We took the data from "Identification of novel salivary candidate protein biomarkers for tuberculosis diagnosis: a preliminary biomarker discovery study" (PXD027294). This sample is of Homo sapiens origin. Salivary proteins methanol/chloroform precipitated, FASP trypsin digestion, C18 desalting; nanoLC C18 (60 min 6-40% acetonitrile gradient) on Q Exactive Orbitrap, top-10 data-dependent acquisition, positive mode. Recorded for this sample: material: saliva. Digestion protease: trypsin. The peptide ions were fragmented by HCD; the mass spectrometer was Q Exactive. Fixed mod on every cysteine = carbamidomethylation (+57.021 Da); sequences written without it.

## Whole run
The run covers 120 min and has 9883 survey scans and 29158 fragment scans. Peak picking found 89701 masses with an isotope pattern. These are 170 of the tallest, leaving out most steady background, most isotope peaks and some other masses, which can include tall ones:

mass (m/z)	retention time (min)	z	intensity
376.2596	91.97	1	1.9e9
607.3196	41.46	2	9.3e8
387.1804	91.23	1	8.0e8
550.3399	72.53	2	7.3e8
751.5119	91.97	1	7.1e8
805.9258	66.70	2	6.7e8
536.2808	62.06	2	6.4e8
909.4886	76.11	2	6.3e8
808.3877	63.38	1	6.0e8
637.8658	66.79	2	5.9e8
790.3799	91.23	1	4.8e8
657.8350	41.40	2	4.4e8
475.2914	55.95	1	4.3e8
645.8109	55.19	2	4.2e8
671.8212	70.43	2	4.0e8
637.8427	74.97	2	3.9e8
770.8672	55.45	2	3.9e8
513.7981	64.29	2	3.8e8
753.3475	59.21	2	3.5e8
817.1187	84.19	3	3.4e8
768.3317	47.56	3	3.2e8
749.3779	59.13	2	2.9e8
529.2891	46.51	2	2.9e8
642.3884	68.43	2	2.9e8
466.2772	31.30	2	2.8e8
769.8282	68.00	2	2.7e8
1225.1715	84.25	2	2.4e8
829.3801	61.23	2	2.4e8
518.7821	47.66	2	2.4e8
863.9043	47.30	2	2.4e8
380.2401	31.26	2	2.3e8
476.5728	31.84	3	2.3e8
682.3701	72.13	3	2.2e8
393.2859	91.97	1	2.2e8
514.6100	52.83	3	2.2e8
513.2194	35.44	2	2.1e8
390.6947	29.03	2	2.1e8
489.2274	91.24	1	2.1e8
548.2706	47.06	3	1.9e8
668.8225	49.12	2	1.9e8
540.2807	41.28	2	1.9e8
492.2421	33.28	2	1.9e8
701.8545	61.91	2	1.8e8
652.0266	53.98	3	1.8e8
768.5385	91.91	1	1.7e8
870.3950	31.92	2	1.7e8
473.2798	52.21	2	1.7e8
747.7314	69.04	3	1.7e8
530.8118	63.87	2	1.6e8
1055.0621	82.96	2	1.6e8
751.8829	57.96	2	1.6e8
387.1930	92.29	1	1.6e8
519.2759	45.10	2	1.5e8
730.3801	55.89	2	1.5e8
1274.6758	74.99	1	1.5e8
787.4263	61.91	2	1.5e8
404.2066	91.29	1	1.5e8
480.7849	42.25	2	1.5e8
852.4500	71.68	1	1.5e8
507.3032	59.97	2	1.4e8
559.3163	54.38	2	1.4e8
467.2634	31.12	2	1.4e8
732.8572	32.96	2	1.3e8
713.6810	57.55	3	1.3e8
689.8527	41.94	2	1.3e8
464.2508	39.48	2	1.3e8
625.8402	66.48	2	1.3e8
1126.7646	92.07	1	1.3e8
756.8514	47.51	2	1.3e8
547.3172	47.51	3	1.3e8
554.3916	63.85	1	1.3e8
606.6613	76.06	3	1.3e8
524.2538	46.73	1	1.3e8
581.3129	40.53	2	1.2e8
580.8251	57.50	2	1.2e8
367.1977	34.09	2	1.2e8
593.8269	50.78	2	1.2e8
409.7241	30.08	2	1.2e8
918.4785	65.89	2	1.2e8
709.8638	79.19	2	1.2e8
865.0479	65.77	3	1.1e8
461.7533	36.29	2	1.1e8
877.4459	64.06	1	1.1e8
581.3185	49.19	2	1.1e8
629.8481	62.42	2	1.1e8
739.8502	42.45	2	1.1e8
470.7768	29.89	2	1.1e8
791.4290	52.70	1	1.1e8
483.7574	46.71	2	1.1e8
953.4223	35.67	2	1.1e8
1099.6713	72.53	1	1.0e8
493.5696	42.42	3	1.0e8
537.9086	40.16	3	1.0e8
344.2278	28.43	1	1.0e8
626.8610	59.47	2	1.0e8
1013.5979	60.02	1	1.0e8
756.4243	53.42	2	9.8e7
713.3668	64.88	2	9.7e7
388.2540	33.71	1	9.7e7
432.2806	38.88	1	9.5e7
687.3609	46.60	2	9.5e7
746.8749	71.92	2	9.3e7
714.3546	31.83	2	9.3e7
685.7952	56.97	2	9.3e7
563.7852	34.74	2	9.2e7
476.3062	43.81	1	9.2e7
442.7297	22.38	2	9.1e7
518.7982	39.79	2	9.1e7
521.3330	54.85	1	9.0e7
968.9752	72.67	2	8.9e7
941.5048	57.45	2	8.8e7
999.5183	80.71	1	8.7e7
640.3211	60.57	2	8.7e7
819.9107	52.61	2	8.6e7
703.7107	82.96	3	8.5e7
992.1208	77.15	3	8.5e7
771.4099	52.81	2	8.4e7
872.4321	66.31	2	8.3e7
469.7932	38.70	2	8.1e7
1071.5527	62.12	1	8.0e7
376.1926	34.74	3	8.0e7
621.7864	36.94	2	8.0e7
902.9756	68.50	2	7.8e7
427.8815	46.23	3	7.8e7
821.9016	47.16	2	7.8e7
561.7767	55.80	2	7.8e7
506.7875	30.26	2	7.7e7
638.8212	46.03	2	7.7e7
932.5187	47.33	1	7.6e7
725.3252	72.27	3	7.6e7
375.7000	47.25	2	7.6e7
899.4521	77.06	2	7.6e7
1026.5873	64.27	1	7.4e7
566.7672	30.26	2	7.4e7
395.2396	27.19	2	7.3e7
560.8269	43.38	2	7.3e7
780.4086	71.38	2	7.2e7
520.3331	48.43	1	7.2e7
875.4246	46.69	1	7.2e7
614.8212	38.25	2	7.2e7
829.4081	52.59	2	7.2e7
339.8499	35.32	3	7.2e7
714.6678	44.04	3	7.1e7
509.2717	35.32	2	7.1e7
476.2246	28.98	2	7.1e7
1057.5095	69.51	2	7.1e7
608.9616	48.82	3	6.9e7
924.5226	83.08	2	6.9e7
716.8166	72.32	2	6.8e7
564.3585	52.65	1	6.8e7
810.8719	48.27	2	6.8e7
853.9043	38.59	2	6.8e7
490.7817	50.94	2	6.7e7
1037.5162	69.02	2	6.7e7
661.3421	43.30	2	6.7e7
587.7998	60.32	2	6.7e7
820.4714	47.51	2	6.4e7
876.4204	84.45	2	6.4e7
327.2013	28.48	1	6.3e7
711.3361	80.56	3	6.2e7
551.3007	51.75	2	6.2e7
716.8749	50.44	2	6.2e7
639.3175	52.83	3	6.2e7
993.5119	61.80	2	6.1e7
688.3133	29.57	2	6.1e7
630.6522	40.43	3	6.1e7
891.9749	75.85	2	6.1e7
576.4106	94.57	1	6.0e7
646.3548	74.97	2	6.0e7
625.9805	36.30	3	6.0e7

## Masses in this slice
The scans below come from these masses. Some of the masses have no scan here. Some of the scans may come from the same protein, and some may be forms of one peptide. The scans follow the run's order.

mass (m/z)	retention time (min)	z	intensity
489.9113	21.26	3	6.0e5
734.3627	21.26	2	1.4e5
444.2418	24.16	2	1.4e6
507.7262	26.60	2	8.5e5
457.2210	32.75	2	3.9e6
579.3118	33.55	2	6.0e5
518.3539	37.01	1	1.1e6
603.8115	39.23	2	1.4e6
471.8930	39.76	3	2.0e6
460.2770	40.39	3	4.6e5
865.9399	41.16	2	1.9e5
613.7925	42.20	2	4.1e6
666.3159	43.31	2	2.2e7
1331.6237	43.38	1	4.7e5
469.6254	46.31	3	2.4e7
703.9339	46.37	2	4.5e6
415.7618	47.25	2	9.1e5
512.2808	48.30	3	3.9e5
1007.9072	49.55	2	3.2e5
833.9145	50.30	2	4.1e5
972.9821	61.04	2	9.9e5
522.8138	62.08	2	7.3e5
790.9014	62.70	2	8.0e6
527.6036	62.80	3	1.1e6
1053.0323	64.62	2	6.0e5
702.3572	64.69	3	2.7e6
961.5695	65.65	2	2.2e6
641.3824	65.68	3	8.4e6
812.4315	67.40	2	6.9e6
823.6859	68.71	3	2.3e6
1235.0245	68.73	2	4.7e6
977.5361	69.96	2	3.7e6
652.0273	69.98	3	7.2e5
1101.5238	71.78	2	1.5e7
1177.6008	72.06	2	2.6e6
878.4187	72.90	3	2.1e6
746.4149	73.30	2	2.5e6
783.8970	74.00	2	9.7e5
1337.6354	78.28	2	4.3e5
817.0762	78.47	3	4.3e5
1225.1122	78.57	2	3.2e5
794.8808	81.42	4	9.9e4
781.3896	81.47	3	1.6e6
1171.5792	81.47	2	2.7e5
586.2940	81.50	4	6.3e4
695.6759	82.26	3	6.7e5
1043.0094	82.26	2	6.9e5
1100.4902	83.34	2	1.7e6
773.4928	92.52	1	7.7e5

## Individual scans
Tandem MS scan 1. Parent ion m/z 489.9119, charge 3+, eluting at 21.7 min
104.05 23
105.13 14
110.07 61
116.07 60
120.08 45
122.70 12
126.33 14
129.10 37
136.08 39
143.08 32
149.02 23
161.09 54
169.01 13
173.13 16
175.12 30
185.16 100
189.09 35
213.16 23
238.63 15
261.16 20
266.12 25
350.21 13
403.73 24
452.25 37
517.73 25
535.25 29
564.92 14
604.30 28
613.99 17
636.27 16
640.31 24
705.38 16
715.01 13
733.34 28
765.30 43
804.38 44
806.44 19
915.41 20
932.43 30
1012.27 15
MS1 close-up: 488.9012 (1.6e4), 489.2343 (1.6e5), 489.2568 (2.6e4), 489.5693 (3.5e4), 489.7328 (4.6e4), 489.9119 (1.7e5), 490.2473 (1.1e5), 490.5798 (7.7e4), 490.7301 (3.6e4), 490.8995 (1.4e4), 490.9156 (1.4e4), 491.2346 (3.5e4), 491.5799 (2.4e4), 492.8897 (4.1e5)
Likeliest peptide: STPLHQAEDSQVR (very high, 99%)
What each peak is:
ion	m/z
imm. H	110.07
a2	161.09
y1	175.12
b2	189.09
y9²⁺	535.25
y5	604.30
y11²⁺	640.31
y6	733.34
y7	804.38
y8-NH3	915.41
y8	932.43

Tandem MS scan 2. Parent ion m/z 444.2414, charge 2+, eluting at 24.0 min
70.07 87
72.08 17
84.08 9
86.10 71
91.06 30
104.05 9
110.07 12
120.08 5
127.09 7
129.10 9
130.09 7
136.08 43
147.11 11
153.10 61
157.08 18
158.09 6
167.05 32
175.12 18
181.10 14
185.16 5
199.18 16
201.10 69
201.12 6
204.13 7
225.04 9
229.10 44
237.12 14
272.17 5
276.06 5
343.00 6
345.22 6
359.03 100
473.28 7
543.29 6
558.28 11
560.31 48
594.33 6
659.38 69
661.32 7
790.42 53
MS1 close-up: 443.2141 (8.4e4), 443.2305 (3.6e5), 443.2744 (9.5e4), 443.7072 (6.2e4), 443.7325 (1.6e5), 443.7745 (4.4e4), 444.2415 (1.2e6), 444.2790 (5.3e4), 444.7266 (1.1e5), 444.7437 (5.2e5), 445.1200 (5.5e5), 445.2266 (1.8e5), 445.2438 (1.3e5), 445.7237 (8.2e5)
Likeliest peptide: PMVSQGLR (very high, 99%)
What each peak is:
ion	m/z
imm. P	70.07
imm. V	72.08
imm. L/I	86.10
imm. M	104.05
y1-NH3	158.09
y1	175.12
a2	201.10
b2	229.10
y3	345.22
y4	473.28
y5-NH3	543.29
y5	560.31
y6	659.38
y7	790.42

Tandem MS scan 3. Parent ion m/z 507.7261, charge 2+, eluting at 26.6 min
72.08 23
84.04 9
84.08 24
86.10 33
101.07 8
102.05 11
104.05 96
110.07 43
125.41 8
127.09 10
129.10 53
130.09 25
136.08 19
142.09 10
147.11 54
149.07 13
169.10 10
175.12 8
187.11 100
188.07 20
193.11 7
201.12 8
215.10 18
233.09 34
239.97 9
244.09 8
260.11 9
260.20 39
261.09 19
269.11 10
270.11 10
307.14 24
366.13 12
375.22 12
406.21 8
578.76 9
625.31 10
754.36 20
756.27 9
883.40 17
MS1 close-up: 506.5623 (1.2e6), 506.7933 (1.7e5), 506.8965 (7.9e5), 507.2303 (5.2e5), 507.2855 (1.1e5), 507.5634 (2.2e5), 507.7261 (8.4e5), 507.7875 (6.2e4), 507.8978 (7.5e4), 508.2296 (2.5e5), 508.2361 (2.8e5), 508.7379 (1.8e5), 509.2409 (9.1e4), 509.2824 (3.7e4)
Likeliest peptide: MEESYDLK (very high, 99%)
What each peak is:
ion	m/z
imm. E-H2O	84.04
imm. K-NH3	84.08
imm. L/I	86.10
imm. E	102.05
imm. M	104.05
y1-H2O	129.10
y1-NH3	130.09
imm. Y	136.08
y1	147.11
a2	233.09
y2	260.20
b2	261.09
int. SYD	366.13
y3	375.22
y5	625.31
y6	754.36
y7	883.40

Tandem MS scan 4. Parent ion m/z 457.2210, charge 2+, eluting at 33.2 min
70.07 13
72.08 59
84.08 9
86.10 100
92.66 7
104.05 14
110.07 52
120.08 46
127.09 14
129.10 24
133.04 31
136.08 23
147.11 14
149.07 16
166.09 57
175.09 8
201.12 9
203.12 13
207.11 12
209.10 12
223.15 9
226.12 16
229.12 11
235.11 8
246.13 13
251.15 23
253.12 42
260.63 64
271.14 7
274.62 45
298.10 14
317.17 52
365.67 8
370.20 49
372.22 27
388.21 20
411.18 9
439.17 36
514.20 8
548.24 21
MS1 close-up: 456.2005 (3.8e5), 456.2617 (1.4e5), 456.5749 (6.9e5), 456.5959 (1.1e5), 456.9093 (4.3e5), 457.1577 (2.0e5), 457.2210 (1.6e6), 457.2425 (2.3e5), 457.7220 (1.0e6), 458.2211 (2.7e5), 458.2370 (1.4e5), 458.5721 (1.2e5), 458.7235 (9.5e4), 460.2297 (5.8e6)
Likeliest peptide: HLHCISF (high, 95%)
What each peak is:
ion	m/z
imm. L/I	86.10
imm. H	110.07
imm. F	120.08
imm. C(cam)	133.04
y1	166.09
int. IS	201.12
a2	223.15
y2-H2O	235.11
b2	251.15
y2	253.12
b4²⁺	274.62
int. HC	298.10
b6-H2O²⁺	365.67
b3-H2O	370.20
b3	388.21
int. LHC	411.18
b4	548.24

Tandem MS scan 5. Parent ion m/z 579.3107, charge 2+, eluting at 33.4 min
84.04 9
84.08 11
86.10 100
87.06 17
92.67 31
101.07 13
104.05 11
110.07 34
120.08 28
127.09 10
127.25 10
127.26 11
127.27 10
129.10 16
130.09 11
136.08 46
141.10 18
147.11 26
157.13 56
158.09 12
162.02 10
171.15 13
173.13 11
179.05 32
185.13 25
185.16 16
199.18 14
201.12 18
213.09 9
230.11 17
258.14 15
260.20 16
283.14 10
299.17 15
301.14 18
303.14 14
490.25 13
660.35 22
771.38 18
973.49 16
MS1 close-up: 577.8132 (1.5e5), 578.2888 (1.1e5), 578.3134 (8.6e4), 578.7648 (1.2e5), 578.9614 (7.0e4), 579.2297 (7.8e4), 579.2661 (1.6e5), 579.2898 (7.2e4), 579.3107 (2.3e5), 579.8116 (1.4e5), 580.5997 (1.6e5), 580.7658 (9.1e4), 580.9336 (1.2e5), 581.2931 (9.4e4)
Likeliest peptide: ALNAQGLDVEK (very high, 99%)
What each peak is:
ion	m/z
imm. E-H2O	84.04
imm. K-NH3	84.08
imm. L/I	86.10
imm. N	87.06
imm. Q	101.07
y1-H2O	129.10
y1-NH3	130.09
y1	147.11
a2	157.13
b2	185.13
y2-H2O	258.14
b3	299.17
y4	490.25
y6	660.35
y7-NH3	771.38
y9	973.49

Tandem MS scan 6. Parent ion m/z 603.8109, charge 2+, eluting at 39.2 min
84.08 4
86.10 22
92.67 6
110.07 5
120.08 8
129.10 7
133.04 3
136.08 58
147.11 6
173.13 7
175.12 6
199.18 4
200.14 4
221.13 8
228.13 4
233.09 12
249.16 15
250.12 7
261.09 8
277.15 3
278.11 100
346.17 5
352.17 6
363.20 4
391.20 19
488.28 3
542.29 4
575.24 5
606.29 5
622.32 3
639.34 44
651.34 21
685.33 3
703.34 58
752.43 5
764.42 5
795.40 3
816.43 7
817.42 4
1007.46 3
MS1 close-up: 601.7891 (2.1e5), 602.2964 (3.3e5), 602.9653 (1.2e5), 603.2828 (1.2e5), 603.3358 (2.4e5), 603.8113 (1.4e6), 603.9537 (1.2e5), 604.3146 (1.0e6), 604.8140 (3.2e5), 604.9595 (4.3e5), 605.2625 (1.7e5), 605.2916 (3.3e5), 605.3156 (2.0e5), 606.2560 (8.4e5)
Likeliest peptide: YNILPPTNM(+15.99)K (very high, 99%)
What each peak is:
ion	m/z
imm. K-NH3	84.08
imm. L/I	86.10
y1-H2O	129.10
imm. Y	136.08
y1	147.11
int. NI-CO	200.14
int. NI	228.13
a2	250.12
b2-NH3	261.09
b2	278.11
y6²⁺	352.17
a3	363.20
b3	391.20
y5-CH4SO	542.29
y5	606.29
y6-CH4SO	639.34
y6-H2O	685.33
y6	703.34
y7-CH4SO	752.43
y7	816.43

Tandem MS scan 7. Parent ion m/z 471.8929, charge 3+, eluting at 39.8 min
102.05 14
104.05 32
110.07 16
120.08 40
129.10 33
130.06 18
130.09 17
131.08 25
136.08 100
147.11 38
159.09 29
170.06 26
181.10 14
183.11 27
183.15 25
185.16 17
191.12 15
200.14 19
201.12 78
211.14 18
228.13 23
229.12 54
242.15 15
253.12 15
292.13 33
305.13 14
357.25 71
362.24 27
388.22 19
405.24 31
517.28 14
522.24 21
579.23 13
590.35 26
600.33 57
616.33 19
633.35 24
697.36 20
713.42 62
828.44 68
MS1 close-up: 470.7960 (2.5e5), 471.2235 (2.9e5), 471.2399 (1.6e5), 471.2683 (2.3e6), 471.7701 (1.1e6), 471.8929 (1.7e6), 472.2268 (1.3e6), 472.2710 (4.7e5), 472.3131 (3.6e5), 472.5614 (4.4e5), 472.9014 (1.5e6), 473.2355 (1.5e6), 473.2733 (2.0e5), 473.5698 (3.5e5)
Likeliest peptide: SAYQEAMDISK(+43.01)K (low, 40%) or other (low, 60%)
What each peak is:
ion	m/z
imm. E	102.05
imm. M	104.05
y1-H2O	129.10
y1-NH3	130.09
a2	131.08
imm. Y	136.08
y1	147.11
y3-NH3	388.22
y3	405.24
b5	579.23
y5-NH3	616.33
y5	633.35

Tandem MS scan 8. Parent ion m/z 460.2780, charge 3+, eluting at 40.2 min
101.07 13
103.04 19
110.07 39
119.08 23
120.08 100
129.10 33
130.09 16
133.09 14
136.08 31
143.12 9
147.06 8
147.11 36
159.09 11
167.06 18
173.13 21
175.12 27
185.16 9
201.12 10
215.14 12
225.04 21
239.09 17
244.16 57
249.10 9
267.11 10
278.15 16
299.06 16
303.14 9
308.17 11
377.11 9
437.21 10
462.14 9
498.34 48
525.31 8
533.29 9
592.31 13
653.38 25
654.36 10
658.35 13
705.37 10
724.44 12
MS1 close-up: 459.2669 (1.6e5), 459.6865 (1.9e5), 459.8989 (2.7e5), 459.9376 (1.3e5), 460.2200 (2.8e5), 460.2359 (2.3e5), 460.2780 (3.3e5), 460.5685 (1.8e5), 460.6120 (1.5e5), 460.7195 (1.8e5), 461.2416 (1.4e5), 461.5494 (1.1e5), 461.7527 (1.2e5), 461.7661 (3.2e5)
Likeliest peptide: TVRPAQVEPLLR (moderate, 75%) or other (very low, 25%)
What each peak is:
ion	m/z
imm. Q	101.07
a2	173.13
y1	175.12
b2	201.12
y4	498.34
b5	525.31
b6	653.38

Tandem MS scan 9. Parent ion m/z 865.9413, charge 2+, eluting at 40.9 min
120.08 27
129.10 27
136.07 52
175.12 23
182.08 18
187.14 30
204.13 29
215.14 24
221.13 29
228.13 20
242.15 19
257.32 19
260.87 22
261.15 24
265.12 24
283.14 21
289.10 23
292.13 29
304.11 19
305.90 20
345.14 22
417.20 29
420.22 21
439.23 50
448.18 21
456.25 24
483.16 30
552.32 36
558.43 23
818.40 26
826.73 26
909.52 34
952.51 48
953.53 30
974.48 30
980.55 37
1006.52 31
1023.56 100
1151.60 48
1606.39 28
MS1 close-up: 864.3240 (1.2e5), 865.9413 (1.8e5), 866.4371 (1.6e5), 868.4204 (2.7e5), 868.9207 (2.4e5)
Likeliest peptide: ITSDYQATQK(+43.01)ITYR (high, 90%)
What each peak is:
ion	m/z
imm. Y	136.07
y1	175.12
a2	187.14
b2	215.14
int. TSD	304.11
b4	417.20
y3	439.23
y4	552.32
y7	952.51
y8-NH3	1006.52
y8	1023.56
y9	1151.60

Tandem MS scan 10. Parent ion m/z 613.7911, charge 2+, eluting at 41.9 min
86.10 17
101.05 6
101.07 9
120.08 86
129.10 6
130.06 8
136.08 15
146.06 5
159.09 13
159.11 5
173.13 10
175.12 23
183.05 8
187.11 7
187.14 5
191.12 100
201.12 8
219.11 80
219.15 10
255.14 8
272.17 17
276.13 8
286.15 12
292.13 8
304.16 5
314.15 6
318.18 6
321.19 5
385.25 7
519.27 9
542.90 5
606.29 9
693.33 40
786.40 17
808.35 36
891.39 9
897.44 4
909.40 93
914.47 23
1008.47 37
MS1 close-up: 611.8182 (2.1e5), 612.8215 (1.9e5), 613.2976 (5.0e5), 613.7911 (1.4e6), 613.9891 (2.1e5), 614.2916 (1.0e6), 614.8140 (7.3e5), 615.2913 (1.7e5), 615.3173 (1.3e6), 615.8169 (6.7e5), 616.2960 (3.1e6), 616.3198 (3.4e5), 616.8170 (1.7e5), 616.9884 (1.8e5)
Likeliest peptide: AFVTDSSWSAR (very high, 99%)
What each peak is:
ion	m/z
imm. F	120.08
imm. W	159.09
int. VT-CO	173.13
y1	175.12
a2	191.12
int. VT	201.12
b2	219.11
b3	318.18
y4	519.27
y5	606.29
y6	693.33
y7	808.35
y8-H2O	891.39
y8	909.40
y9	1008.47

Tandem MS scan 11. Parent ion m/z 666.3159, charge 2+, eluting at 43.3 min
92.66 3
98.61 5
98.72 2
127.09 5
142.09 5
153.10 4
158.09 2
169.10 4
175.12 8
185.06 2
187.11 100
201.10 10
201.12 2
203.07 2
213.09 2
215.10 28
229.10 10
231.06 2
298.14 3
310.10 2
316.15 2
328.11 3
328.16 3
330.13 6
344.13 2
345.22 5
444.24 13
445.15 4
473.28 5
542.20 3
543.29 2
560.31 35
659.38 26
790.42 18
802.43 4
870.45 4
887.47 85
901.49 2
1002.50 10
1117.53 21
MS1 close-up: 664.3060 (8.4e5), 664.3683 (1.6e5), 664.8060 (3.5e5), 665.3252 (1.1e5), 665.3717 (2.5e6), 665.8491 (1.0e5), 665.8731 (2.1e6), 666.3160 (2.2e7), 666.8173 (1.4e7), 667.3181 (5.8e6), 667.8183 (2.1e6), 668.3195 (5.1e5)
Against scan 2, the neutral mass is about 444.15 Da heavier. Shared peaks include scan 2's y1, y3, y4, y5, y6 and y7.
Likeliest peptide: DVDDPMVSQGLR (very high, 99%)
What each peak is:
ion	m/z
y1-NH3	158.09
y1	175.12
a2	187.11
int. PM-CO	201.10
int. DD-CO	203.07
int. DP	213.09
b2	215.10
int. PM	229.10
int. DD	231.06
int. DDP	328.11
b3	330.13
int. DPM	344.13
y3	345.22
y8²⁺	444.24
b4	445.15
y4	473.28
b5	542.20
y5-NH3	543.29
y5	560.31
y6	659.38
y7	790.42
y8-NH3	870.45
y8	887.47
y9	1002.50
y10	1117.53

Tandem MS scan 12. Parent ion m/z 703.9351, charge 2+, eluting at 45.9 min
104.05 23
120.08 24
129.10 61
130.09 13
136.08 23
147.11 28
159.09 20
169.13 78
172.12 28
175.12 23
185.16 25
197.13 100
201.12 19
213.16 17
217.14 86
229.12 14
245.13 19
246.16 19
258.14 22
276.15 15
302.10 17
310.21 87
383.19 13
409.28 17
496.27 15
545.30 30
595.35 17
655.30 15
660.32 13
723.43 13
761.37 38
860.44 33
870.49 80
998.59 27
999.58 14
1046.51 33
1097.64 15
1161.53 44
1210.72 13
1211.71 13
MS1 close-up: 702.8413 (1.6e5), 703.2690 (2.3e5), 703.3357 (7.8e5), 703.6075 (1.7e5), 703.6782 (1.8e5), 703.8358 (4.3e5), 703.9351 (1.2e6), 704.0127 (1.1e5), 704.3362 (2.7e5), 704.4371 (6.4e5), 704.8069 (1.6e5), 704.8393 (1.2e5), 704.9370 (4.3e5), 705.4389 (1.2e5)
Likeliest peptide: PVLVKPEGVLVEK (very high, 99%)
What each peak is:
ion	m/z
y1-H2O	129.10
y1-NH3	130.09
y1	147.11
a2	169.13
int. VL-CO	185.16
b2	197.13
int. VE-CO	201.12
int. VL	213.16
int. VE	229.12
y2-H2O	258.14
y2	276.15
b3	310.21
int. PEGV	383.19
b4	409.28
int. PEGVL	496.27
int. PEGVLV	595.35
y8	870.49
y9	998.59

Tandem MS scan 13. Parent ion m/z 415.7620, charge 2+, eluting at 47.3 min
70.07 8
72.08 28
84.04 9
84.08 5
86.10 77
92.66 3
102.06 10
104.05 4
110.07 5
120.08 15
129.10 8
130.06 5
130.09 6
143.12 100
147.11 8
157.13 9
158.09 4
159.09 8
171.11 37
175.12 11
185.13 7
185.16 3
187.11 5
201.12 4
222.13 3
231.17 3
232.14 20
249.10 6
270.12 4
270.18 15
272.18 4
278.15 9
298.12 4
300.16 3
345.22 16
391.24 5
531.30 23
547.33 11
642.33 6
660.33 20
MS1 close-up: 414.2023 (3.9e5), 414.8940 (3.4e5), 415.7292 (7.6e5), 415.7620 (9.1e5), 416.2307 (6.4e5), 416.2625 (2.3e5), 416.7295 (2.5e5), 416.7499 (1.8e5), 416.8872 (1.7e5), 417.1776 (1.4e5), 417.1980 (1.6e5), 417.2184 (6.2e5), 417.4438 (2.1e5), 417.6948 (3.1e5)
Likeliest peptide: AVIGVLMK (very high, 98%)
What each peak is:
ion	m/z
imm. V	72.08
imm. K-NH3	84.08
imm. L/I	86.10
imm. M	104.05
y1-H2O	129.10
y1-NH3	130.09
a2	143.12
y1	147.11
b2	171.11
int. VIG	270.18
y2	278.15
y3	391.24
y5	547.33

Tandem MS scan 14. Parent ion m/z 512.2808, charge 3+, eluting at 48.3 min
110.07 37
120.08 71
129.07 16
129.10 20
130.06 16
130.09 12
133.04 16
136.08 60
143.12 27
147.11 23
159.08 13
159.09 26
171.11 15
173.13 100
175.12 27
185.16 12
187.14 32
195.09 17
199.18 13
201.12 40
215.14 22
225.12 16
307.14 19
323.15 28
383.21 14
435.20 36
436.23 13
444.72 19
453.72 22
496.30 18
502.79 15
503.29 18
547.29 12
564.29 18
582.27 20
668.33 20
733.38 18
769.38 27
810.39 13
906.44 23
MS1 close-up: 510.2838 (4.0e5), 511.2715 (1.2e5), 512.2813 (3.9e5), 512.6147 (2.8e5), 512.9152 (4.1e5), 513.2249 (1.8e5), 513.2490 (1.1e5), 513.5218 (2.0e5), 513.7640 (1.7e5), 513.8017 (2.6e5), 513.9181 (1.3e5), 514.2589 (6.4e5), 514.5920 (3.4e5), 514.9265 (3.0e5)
Likeliest peptide: SLTLTIHTSYVGSR (high, 90%)
What each peak is:
ion	m/z
imm. H	110.07
imm. Y	136.08
a2	173.13
y1	175.12
b2	201.12
y8-H2O²⁺	444.72
y8²⁺	453.72
y6	668.33
y7	769.38
y8	906.44

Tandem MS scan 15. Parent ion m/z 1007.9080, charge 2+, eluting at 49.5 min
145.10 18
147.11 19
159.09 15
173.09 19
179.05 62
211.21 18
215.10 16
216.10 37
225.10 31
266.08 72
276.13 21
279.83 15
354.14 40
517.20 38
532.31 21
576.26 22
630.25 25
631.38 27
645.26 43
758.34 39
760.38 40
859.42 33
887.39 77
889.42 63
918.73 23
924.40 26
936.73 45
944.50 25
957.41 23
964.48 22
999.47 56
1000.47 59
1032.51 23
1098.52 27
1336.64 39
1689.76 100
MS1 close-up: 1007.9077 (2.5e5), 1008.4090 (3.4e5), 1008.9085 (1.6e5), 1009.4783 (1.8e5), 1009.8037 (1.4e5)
Likeliest peptide: SHEYQLESWADSQTSSC (very high, 99%)
What each peak is:
ion	m/z
imm. W	159.09
y1	179.05
b2	225.10
y2	266.08
b3	354.14
b4	517.20
b5	645.26
b6	758.34
b7	887.39

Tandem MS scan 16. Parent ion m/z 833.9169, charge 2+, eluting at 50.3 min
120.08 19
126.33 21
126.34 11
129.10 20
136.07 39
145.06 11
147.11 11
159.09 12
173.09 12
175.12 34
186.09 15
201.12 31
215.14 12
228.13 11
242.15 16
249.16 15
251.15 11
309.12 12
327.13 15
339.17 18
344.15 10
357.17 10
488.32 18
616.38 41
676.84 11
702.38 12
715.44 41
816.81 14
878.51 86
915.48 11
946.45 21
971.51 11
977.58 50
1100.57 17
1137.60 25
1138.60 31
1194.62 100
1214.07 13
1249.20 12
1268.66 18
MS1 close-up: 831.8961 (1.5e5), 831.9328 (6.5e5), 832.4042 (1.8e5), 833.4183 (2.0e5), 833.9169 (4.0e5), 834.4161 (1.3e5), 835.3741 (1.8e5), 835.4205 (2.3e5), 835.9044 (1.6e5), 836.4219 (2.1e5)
Likeliest peptide: EASGQGCVYVQTVLR (very high, 99%)
What each peak is:
ion	m/z
imm. Y	136.07
int. SG	145.06
a2	173.09
y1	175.12
int. GQ	186.09
int. TV	201.12
int. VQ	228.13
b4-H2O	327.13
int. ASGQ	344.15
y4	488.32
y5	616.38
y6	715.44
y7	878.51
y8	977.58
y9	1137.60
y9 M+1	1138.60
y10	1194.62

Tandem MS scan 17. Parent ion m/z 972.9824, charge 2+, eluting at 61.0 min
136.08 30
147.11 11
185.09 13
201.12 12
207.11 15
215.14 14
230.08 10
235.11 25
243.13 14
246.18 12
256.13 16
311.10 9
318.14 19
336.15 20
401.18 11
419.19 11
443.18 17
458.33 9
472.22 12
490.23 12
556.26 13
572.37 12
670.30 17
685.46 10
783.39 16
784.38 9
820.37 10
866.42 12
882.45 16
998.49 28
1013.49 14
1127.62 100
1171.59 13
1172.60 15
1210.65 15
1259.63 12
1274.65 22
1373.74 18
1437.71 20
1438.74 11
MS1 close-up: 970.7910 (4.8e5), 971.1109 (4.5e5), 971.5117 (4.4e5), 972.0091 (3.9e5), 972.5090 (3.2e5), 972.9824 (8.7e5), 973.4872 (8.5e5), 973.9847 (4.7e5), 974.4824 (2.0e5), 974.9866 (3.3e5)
Likeliest peptide: YATTAYM(+15.99)PSEEINLVVK (very high, 99%)
What each peak is:
ion	m/z
imm. Y	136.08
y1	147.11
int. PS	185.09
a2	207.11
int. EI-CO	215.14
b2	235.11
int. EI	243.13
y2	246.18
int. YM(+15.99)	311.10
b3-H2O	318.14
b3	336.15
b4-H2O	419.19
int. PSEE	443.18
y4	458.33
b5-H2O	490.23
int. PSEEI	556.26
y5	572.37
int. PSEEIN	670.30
y6	685.46
y16-H2O²⁺	882.45
y10	1127.62
y11-CH4SO	1210.65
y11	1274.65
y12	1437.71

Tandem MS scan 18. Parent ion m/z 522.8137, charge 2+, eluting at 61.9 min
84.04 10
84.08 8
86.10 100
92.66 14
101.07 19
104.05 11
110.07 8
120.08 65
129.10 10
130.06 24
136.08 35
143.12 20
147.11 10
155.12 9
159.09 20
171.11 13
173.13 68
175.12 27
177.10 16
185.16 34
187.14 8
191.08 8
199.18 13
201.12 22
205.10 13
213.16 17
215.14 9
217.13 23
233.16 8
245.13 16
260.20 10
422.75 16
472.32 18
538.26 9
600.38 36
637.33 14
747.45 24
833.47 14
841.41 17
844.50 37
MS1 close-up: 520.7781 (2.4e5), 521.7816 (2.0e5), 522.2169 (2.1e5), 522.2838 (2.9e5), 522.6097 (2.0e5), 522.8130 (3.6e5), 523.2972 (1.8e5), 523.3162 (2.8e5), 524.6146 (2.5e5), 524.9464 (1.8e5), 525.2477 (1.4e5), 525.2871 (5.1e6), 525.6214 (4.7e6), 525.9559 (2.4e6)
Likeliest peptide: TVPFQLLAR (very high, 99%)
What each peak is:
ion	m/z
imm. Q-NH3	84.04
imm. L/I	86.10
imm. Q	101.07
imm. F	120.08
a2	173.13
y1	175.12
b2	201.12
int. PF-CO	217.13
int. PF	245.13
y7²⁺	422.75
y4	472.32
y5	600.38
y6	747.45
y7	844.50

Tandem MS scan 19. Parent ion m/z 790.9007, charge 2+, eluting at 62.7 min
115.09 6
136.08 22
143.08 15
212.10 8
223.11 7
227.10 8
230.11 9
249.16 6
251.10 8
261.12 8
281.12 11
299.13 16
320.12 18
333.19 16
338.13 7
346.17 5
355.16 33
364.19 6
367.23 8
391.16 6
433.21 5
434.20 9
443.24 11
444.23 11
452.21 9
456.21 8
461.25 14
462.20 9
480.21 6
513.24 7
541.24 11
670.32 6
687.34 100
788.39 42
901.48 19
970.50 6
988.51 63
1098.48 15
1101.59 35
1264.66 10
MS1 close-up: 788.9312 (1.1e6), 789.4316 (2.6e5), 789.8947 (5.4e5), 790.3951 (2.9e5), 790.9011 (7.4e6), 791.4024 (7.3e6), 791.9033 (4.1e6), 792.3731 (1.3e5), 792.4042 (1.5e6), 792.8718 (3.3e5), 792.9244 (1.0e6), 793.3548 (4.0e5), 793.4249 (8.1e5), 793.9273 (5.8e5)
Likeliest peptide: AASSYLSLTPEQWK (very high, 99%)
What each peak is:
ion	m/z
a2	115.09
imm. Y	136.08
b2	143.08
b3-H2O	212.10
int. SY-CO	223.11
int. PE	227.10
b3	230.11
int. SY	251.10
b4-H2O	299.13
int. SSY-H2O	320.12
y2	333.19
int. SSY	338.13
int. SYL-H2O	346.17
int. PEQ	355.16
int. SYL	364.19
y3-H2O	443.24
a5	452.21
int. TPEQ	456.21
y3	461.25
b5-H2O	462.20
b5	480.21
int. PEQW	541.24
y5-NH3	670.32
y5	687.34
y6	788.39
y7	901.48
y8-H2O	970.50
y8	988.51
y9	1101.59
y10	1264.66

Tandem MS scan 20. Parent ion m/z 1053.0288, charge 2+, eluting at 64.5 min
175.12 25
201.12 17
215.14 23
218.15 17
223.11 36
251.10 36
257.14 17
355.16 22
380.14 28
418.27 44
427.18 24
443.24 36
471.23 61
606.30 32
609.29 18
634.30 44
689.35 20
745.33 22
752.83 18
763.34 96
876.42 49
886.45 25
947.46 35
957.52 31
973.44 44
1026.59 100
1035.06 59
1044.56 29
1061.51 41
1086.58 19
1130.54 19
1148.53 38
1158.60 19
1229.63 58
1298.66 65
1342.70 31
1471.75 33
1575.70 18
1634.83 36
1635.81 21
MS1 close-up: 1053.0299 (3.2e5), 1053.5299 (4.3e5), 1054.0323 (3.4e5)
Likeliest peptide: SVFHYEIANSPEEAISLAK (very high, 99%)
What each peak is:
ion	m/z
y2-NH3	201.12
y2	218.15
y4	418.27
int. PEEA	427.18
a4	443.24
b4	471.23
a5	606.30
b5	634.30
b6-H2O	745.33
b6	763.34
b7	876.42
y16²⁺	886.45
b8	947.46
y9	957.52
y10	1044.56
b9	1061.51
b10-H2O	1130.54
b10	1148.53
y11	1158.60
y12	1229.63
y13	1342.70
y14	1471.75
y15	1634.83

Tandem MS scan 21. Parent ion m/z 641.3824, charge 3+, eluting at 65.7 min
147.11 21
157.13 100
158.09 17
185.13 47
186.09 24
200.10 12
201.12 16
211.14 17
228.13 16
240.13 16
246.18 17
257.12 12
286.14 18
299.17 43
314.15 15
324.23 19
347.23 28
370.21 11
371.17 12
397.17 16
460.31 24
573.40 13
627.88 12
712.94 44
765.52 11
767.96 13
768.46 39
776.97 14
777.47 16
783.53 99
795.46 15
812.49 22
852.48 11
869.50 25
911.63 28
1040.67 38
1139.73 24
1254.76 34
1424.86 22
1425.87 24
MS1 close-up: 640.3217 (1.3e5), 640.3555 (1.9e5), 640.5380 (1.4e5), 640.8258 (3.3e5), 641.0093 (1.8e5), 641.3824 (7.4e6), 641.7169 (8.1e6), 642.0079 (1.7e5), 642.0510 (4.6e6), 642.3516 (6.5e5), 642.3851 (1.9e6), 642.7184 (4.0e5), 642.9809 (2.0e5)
Relative to scan 5, this peptide measures about 764.52 Da heavier. The peaks in common include that scan's b2, b3 and y1. Shifted by that mass: that scan's y4 to 1254.76 (y11 here), y6 to 1424.86 (y13 here).
Likeliest peptide: ALNAQGLDVEKPLILTVK (very high, 99%)
What each peak is:
ion	m/z
y1	147.11
a2	157.13
int. NA-CO	158.09
b2	185.13
int. NA	186.09
int. AQ	200.10
int. TV	201.12
int. PL	211.14
int. LN	228.13
y2	246.18
int. AQG	257.12
int. GLD	286.14
b3	299.17
int. NAQ	314.15
int. PLI	324.23
y3	347.23
b4	370.21
int. NAQG	371.17
y4	460.31
y5	573.40
y11²⁺	627.88
y13²⁺	712.94
y7-H2O	765.52
y14-H2O²⁺	767.96
y14-NH3²⁺	768.46
y14²⁺	776.97
y14²⁺ M+1	777.47
y7	783.53
y15²⁺	812.49
y16²⁺	869.50
y8	911.63
y9	1040.67
y10	1139.73
y11	1254.76
y13	1424.86
y13 M+1	1425.87

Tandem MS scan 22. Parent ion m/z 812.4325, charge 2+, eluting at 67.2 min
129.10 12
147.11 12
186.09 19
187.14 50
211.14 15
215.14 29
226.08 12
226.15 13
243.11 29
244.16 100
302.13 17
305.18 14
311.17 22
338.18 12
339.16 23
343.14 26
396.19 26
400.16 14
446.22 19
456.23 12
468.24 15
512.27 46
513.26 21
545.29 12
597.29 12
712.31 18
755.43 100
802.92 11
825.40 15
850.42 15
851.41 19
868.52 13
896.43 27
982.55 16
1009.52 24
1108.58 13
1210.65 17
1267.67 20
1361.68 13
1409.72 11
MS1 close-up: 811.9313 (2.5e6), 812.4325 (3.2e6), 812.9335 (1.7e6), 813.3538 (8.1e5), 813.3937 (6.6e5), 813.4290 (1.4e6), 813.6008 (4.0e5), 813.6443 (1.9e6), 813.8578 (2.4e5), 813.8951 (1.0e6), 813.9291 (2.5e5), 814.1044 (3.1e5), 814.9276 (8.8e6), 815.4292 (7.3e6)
Likeliest peptide: TITAEVLAIDEYTGK (high, 90%)
What each peak is:
ion	m/z
y1-H2O	129.10
y1	147.11
a2	187.14
b2	215.14
int. TAE	302.13
y3	305.18
y4	468.24
y5	597.29
y6	712.31
y7	825.40
y8	896.43
y9	1009.52
y10	1108.58
y13	1409.72

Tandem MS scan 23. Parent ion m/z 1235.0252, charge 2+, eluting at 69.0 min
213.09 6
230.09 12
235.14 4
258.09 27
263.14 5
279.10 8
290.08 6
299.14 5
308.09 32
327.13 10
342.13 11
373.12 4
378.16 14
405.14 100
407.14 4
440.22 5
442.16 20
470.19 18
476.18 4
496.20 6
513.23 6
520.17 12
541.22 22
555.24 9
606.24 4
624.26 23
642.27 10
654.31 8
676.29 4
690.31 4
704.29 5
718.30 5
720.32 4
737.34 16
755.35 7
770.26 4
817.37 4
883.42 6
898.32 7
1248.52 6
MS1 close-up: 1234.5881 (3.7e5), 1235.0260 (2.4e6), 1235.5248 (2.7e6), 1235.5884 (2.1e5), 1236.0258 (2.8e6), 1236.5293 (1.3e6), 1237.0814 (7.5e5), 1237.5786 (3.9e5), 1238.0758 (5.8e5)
Likeliest peptide: VYDYYLPDEQATIQYSDPCE (very high, 99%)
What each peak is:
ion	m/z
int. PD	213.09
int. PC-CO	230.09
a2	235.14
int. PC	258.09
b2	263.14
int. YD	279.10
y2-H2O	290.08
int. YY-CO	299.14
y2	308.09
int. YY	327.13
int. PDE	342.13
int. DPC	373.12
b3	378.16
y3	405.14
int. YYL	440.22
int. YDY	442.16
int. PDEQ	470.19
a4	513.23
y4	520.17
b4	541.22
int. DYYL	555.24
int. PDEQAT	642.27
a5	676.29
b5	704.29
y6	770.26
b6	817.37
y7	898.32

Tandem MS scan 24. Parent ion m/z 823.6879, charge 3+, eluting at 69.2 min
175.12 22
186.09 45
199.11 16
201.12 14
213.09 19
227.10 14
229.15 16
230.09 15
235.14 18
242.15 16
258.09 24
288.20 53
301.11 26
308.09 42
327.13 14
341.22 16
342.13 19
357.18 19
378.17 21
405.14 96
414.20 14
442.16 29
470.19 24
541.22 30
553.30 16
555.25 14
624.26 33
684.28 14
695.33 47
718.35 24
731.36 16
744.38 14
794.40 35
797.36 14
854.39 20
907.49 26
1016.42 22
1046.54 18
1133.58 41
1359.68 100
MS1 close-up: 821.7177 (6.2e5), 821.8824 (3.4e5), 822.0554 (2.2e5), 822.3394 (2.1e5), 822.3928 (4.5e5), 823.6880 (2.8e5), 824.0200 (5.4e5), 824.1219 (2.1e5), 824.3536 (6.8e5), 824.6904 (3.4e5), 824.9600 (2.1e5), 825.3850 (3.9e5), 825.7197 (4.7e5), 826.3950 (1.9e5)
The same neutral mass as scan 23, in a different charge state and at about the same time. Recurring here: that scan's b3, b4, y2 and y3.
Likeliest peptide: VYDYYLPDEQATIQYSDPCE (low, 60%) or other (low, 40%)
What each peak is:
ion	m/z
a2	235.14
y2	308.09
b3	378.17
y3	405.14
b4	541.22

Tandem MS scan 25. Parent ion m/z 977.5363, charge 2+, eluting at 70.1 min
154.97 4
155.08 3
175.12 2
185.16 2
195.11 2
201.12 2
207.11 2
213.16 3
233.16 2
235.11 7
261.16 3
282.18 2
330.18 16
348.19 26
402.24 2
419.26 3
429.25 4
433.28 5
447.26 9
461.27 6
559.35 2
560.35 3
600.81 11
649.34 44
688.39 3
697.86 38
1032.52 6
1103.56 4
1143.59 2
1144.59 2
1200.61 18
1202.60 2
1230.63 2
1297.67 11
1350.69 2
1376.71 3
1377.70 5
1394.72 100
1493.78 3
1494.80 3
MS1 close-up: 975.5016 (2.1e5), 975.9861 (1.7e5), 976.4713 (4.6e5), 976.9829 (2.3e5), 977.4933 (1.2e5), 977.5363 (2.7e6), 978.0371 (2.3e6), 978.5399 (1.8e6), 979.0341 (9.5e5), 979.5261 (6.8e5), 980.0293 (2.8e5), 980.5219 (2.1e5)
Likeliest peptide: ISFLVPPPAGGTEEVATIR (very high, 99%)
What each peak is:
ion	m/z
y1	175.12
int. LV-CO	185.16
int. PP	195.11
b2	201.12
int. SF-CO	207.11
int. LV	213.16
int. FL-CO	233.16
int. SF	235.11
int. FL	261.16
b3-H2O	330.18
b3	348.19
a4	433.28
int. SFLV	447.26
b4	461.27
y5	559.35
b5	560.35
y12²⁺	600.81
y13²⁺	649.34
y6	688.39
y14²⁺	697.86
y10	1032.52
y11	1103.56
y12	1200.61
y13	1297.67
y14-H2O	1376.71
b14-H2O	1377.70
y14	1394.72
y15	1493.78

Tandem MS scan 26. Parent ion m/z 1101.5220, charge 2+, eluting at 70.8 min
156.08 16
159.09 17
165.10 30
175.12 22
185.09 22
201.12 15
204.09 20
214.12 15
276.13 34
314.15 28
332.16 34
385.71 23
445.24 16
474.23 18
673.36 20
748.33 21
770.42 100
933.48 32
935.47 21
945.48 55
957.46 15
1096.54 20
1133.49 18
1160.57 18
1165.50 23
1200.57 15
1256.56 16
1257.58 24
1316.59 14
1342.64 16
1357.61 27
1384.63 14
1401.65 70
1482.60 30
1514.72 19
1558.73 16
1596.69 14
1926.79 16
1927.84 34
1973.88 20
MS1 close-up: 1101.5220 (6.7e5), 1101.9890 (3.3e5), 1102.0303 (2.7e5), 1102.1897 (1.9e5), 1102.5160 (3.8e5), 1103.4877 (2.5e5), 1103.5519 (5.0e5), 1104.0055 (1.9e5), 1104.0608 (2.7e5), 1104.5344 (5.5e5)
Likeliest peptide: WMAGNQLPSGCYANVGNLLH (low, 55%) or other (low, 45%)
What each peak is:
ion	m/z
y1	156.08
imm. W	159.09
y10	1160.57
y11-NH3	1200.57
y13-NH3	1384.63
y13	1401.65
y14	1514.72

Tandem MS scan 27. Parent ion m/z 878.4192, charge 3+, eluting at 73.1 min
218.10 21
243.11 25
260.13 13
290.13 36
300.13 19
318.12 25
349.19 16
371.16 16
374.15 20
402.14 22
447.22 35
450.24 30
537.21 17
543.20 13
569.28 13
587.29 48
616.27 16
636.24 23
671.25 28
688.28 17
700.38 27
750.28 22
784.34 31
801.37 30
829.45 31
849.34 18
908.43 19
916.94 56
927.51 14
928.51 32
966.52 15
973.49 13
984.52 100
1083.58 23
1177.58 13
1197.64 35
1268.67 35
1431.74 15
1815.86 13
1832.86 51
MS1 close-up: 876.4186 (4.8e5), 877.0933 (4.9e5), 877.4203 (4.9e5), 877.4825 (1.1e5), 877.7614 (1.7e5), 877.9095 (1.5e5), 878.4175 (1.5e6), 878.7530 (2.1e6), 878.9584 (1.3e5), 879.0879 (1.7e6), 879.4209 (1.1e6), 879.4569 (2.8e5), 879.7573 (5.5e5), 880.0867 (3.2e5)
Likeliest peptide: WMAGNQLPSGCYANVGNLLHTAMK (very high, 99%)
What each peak is:
ion	m/z
int. NQ	243.11
a2	290.13
int. GNQ	300.13
b2	318.12
y3	349.19
int. AGNQ	371.16
int. MAGN	374.15
int. PSGC	402.14
y4	450.24
b5-NH3	543.20
y5-H2O	569.28
y5	587.29
int. PSGCYA	636.24
b6-NH3	671.25
b6	688.28
y6	700.38
b7-NH3	784.34
b7	801.37
y17-NH3²⁺	908.43
y17²⁺	916.94
y8	927.51
y9-H2O	966.52
y18²⁺	973.49
y9	984.52
y10	1083.58
y11	1197.64
y12	1268.67
y13	1431.74
y17-NH3	1815.86
y17	1832.86

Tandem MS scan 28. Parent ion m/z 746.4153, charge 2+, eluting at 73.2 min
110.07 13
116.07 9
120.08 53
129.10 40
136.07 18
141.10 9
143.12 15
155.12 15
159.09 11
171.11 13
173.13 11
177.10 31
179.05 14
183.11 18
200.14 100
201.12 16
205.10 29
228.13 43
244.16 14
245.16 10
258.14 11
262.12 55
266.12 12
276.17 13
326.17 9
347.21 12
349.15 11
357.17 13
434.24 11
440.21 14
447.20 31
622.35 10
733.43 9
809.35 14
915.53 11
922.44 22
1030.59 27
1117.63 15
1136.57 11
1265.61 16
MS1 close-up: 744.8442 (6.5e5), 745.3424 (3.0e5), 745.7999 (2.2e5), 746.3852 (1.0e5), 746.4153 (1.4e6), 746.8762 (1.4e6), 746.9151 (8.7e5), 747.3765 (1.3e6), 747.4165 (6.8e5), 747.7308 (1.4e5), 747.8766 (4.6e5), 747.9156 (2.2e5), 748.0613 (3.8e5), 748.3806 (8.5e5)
Likeliest peptide: GFGLSPTVGLTAFKP (very high, 99%)
What each peak is:
ion	m/z
y1	116.07
imm. F	120.08
a2	177.10
b2	205.10
y2	244.16
int. GLS	258.14
b3	262.12
int. AFK	347.21
y7	733.43
y9-H2O	915.53
y10	1030.59
y11	1117.63

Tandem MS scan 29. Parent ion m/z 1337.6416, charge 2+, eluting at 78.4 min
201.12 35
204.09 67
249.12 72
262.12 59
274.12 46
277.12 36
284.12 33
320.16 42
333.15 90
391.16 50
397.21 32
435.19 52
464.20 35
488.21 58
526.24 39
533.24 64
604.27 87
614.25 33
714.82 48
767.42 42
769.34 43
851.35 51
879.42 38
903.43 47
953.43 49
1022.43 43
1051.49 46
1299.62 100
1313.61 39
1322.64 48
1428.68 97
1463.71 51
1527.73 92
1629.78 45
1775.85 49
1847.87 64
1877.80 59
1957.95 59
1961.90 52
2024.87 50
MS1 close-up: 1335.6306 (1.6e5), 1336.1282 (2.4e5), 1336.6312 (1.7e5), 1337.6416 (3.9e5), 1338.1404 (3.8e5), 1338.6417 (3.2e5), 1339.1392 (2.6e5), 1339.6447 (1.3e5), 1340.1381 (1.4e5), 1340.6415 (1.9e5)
Likeliest peptide: FENAAAGNKPEAVEVTFADFDGVLY (high, 90%)
What each peak is:
ion	m/z
a2	249.12
b2	277.12
int. TFA	320.16
b3	391.16
int. TFAD	435.19
int. PEAVE	526.24
b5	533.24
b6	604.27
b14²⁺	714.82
b17-H2O²⁺	879.42
b9	903.43
b13	1299.62
b14	1428.68
b15	1527.73
b17	1775.85
b19	1961.90

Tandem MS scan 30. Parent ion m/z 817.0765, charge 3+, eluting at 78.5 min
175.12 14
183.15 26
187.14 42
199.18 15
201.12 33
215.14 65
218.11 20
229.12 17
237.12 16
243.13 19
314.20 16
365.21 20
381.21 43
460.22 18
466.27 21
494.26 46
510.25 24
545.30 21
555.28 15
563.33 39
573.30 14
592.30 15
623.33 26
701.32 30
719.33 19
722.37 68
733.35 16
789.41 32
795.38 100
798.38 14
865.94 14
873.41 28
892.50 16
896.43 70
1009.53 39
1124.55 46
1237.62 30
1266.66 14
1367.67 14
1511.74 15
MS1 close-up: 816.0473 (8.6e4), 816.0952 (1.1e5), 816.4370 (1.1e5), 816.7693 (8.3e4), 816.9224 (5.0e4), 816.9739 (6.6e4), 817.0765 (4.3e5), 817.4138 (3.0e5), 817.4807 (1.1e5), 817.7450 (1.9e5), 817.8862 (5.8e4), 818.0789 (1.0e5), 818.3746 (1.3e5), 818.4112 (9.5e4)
Likeliest peptide: TLVCSSAPGPLELDLTGDLESFK (very high, 99%)
What each peak is:
ion	m/z
a2	187.14
int. LD-CO	201.12
b2	215.14
int. LD	229.12
int. LE	243.13
b3	314.20
int. PGPL	365.21
y3	381.21
int. LVCS	460.22
int. PGPLE	494.26
y4	510.25
y5	623.33
b7-H2O	701.32
b7	719.33
y7	795.38
b8-H2O	798.38
y16²⁺	865.94
b9	873.41
y8	896.43
y9	1009.53
y10	1124.55
y11	1237.62

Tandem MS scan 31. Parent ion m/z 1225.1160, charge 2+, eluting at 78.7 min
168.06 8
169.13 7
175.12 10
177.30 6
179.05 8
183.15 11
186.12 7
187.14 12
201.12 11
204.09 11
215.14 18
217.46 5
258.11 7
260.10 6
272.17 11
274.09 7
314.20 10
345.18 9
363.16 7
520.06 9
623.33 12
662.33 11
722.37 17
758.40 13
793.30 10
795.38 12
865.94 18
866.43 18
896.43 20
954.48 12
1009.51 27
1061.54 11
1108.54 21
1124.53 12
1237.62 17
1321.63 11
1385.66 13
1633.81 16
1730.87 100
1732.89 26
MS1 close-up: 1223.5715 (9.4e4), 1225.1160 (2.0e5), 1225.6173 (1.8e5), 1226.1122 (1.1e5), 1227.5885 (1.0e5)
The same neutral mass as scan 30, at another charge and at about the same time. The peaks in common include that scan's b3, y5, y7, y8, y9, y10, y11 and y16²⁺.
Likeliest peptide: TLVCSSAPGPLELDLTGDLESFK (high, 90%)
What each peak is:
ion	m/z
a2	187.14
b2	215.14
int. VC	260.10
b3	314.20
y5	623.33
y7	795.38
y16²⁺	865.94
y8	896.43
y9	1009.51
y10	1124.53
y11	1237.62
y15	1633.81
y16	1730.87

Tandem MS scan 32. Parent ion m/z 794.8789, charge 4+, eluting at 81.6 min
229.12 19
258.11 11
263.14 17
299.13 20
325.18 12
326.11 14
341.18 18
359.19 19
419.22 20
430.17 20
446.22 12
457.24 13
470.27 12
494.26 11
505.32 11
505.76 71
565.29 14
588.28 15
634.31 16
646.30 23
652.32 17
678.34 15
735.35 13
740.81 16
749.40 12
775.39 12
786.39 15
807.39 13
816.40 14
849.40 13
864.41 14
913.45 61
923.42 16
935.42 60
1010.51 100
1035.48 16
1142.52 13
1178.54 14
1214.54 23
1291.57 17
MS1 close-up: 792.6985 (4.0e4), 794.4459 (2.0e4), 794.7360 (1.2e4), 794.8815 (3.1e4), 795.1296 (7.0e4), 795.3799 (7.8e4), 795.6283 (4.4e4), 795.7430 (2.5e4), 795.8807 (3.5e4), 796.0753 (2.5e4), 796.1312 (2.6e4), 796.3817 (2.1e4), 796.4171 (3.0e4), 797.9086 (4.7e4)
Likeliest peptide: NPVNYFAEVEQIAFDPSNMPPGIEASPDK (high, 90%)
What each peak is:
ion	m/z
int. EV	229.12
int. EQ	258.11
int. PSN	299.13
y3-H2O	341.18
y3	359.19
int. PSNM	430.17
y4	446.22
y9²⁺	457.24
y10²⁺	505.76
int. PPGIEA	565.29
b5	588.28
y6	646.30
b6	735.35
y8	816.40
y9	913.45
b8	935.42
y10	1010.51
b11	1291.57

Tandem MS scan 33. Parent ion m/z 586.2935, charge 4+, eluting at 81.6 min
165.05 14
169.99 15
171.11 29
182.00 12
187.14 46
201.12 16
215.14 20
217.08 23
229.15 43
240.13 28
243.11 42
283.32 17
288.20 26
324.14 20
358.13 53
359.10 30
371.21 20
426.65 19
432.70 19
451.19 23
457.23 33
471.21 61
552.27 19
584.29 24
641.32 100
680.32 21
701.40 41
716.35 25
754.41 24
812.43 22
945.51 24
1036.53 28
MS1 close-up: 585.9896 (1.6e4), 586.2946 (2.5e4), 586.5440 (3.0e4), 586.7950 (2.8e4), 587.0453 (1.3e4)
Likeliest peptide: EKVETELQGVCDTVLGLLDSH (high, 90%)
What each peak is:
ion	m/z
b2-H2O	240.13
y2	243.11
y3	358.13
y4	471.21
y5	584.29
y6	641.32
b6	716.35
y7	754.41

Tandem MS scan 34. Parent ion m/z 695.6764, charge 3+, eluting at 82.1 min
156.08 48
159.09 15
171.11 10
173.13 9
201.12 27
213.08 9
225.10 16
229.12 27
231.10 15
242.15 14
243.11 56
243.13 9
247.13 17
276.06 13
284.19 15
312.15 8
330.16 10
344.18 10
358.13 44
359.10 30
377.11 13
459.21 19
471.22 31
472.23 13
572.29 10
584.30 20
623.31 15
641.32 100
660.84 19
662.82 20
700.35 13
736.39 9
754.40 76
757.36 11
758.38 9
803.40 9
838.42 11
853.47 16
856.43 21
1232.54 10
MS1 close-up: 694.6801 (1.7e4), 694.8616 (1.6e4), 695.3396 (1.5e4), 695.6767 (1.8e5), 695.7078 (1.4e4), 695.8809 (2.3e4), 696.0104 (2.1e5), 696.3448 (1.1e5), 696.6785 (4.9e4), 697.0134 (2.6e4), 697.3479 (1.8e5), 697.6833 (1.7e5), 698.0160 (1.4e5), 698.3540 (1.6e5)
Compared with scan 33, the neutral mass is about 257.14 Da lighter. Shared peaks include that scan's y2, y3, y4, y5, y6 and y7. Moved by the same mass: scan 33's b6 to 459.21 (b4 here).
Likeliest peptide: VETELQGVCDTVLGLLDSH (very high, 99%)
What each peak is:
ion	m/z
y1	156.08
int. LG	171.11
a2	201.12
int. ET-H2O	213.08
y2-H2O	225.10
b2	229.12
int. ET	231.10
int. LQ	242.15
y2	243.11
int. EL	243.13
int. CD	276.06
int. LGL	284.19
b3-H2O	312.15
b3	330.16
int. TEL	344.18
y3	358.13
int. CDT-H2O	359.10
int. CDT	377.11
b4	459.21
y4	471.22
b5	572.29
y5	584.30
y6-H2O	623.31
y6	641.32
b6	700.35
y7-H2O	736.39
y7	754.40
b7	757.36
b8-H2O	838.42
y8	853.47
b8	856.43
b11	1232.54

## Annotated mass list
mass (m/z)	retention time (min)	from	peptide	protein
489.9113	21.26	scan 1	STPLHQAEDSQVR	A2ML1
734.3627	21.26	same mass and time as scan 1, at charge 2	STPLHQAEDSQVR	A2ML1
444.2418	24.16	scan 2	PMVSQGLR	A2ML1
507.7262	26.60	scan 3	MEESYDLK	SERPINB4
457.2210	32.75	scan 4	HLHCISF	A2ML1 (or a close relative)
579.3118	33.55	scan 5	ALNAQGLDVEK	DSG3
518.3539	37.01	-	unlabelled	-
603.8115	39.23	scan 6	YNILPPTNM(+15.99)K	A2ML1
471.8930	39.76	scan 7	SAYQEAMDISK(+43.01)K (only a guess)	SFN, if the peptide is right
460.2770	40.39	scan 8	TVRPAQVEPLLR (uncertain)	NAPRT, if the peptide is right
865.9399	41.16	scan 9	ITSDYQATQK(+43.01)ITYR	DSG3
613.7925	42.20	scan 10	AFVTDSSWSAR	LGALS3BP
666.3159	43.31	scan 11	DVDDPMVSQGLR	A2ML1
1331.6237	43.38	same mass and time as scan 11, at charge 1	DVDDPMVSQGLR	A2ML1
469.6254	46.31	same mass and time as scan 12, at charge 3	PVLVKPEGVLVEK	A2ML1
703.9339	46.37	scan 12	PVLVKPEGVLVEK	A2ML1
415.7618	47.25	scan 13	AVIGVLMK	CA1
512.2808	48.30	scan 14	SLTLTIHTSYVGSR	A2ML1
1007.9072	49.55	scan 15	SHEYQLESWADSQTSSC	A2ML1
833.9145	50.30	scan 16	EASGQGCVYVQTVLR	A2ML1
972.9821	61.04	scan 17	YATTAYM(+15.99)PSEEINLVVK	A2ML1
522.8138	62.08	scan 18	TVPFQLLAR	LGALS3BP
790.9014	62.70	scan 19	AASSYLSLTPEQWK	IGLC2 (or a close relative)
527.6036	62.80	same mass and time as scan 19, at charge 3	AASSYLSLTPEQWK	IGLC2 (or a close relative)
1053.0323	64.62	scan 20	SVFHYEIANSPEEAISLAK	SFN
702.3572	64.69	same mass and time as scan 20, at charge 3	SVFHYEIANSPEEAISLAK	SFN
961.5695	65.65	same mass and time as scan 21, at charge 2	ALNAQGLDVEKPLILTVK	DSG3
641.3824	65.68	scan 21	ALNAQGLDVEKPLILTVK	DSG3
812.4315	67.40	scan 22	TITAEVLAIDEYTGK	DSG3
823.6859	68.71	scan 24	VYDYYLPDEQATIQYSDPCE (uncertain)	A2ML1, if the peptide is right
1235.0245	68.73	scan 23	VYDYYLPDEQATIQYSDPCE	A2ML1
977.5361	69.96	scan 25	ISFLVPPPAGGTEEVATIR	A2ML1
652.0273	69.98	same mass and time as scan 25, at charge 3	ISFLVPPPAGGTEEVATIR	A2ML1
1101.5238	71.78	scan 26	WMAGNQLPSGCYANVGNLLH (uncertain)	A2ML1, if the peptide is right
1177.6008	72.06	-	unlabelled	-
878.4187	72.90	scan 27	WMAGNQLPSGCYANVGNLLHTAMK	A2ML1
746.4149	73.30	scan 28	GFGLSPTVGLTAFKP	A2ML1
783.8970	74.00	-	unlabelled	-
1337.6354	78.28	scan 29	FENAAAGNKPEAVEVTFADFDGVLY	ARPC2
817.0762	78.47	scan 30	TLVCSSAPGPLELDLTGDLESFK	ARHGDIA
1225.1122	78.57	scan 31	TLVCSSAPGPLELDLTGDLESFK	ARHGDIA
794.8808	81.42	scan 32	NPVNYFAEVEQIAFDPSNMPPGIEASPDK	CAT
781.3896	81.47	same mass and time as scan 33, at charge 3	EKVETELQGVCDTVLGLLDSH	SFN
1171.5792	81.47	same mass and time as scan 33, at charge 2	EKVETELQGVCDTVLGLLDSH	SFN
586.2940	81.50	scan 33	EKVETELQGVCDTVLGLLDSH	SFN
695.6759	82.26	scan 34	VETELQGVCDTVLGLLDSH	SFN
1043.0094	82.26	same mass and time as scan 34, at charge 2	VETELQGVCDTVLGLLDSH	SFN
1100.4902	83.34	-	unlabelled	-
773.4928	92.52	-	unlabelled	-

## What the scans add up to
- Scans 1, 2, 4, 6, 11, 12, 14, 15, 16, 17, 23, 25, 27 and 28: 14 peptides of Alpha-2-macroglobulin-like protein 1 (A2ML1, A8K2U0). These scans cover residues 75-97, 718-730, 775-789, 829-845, 900-912, 1065-1088, 1111-1122, 1251-1267, 1301-1325, 1346-1359 and 1435-1454 of its 1454 residues. 1 of the peptides could also come from a close relative. Scans 24 and 26 may belong here too.
- Scans 5, 9, 21 and 22: 4 peptides of Desmoglein-3 (DSG3, P32926). These scans cover residues 73-86, 129-146 and 461-475 of its 999 residues.
- Scans 10 and 18: 2 peptides of Galectin-3-binding protein (LGALS3BP, Q08380). These scans cover residues 385-393 and 416-426 of its 585 residues.
- Scans 20, 33 and 34: 3 peptides of 14-3-3 protein sigma (SFN, P31947). These scans cover residues 86-106 and 177-195 of its 248 residues. Scan 7 may belong here too.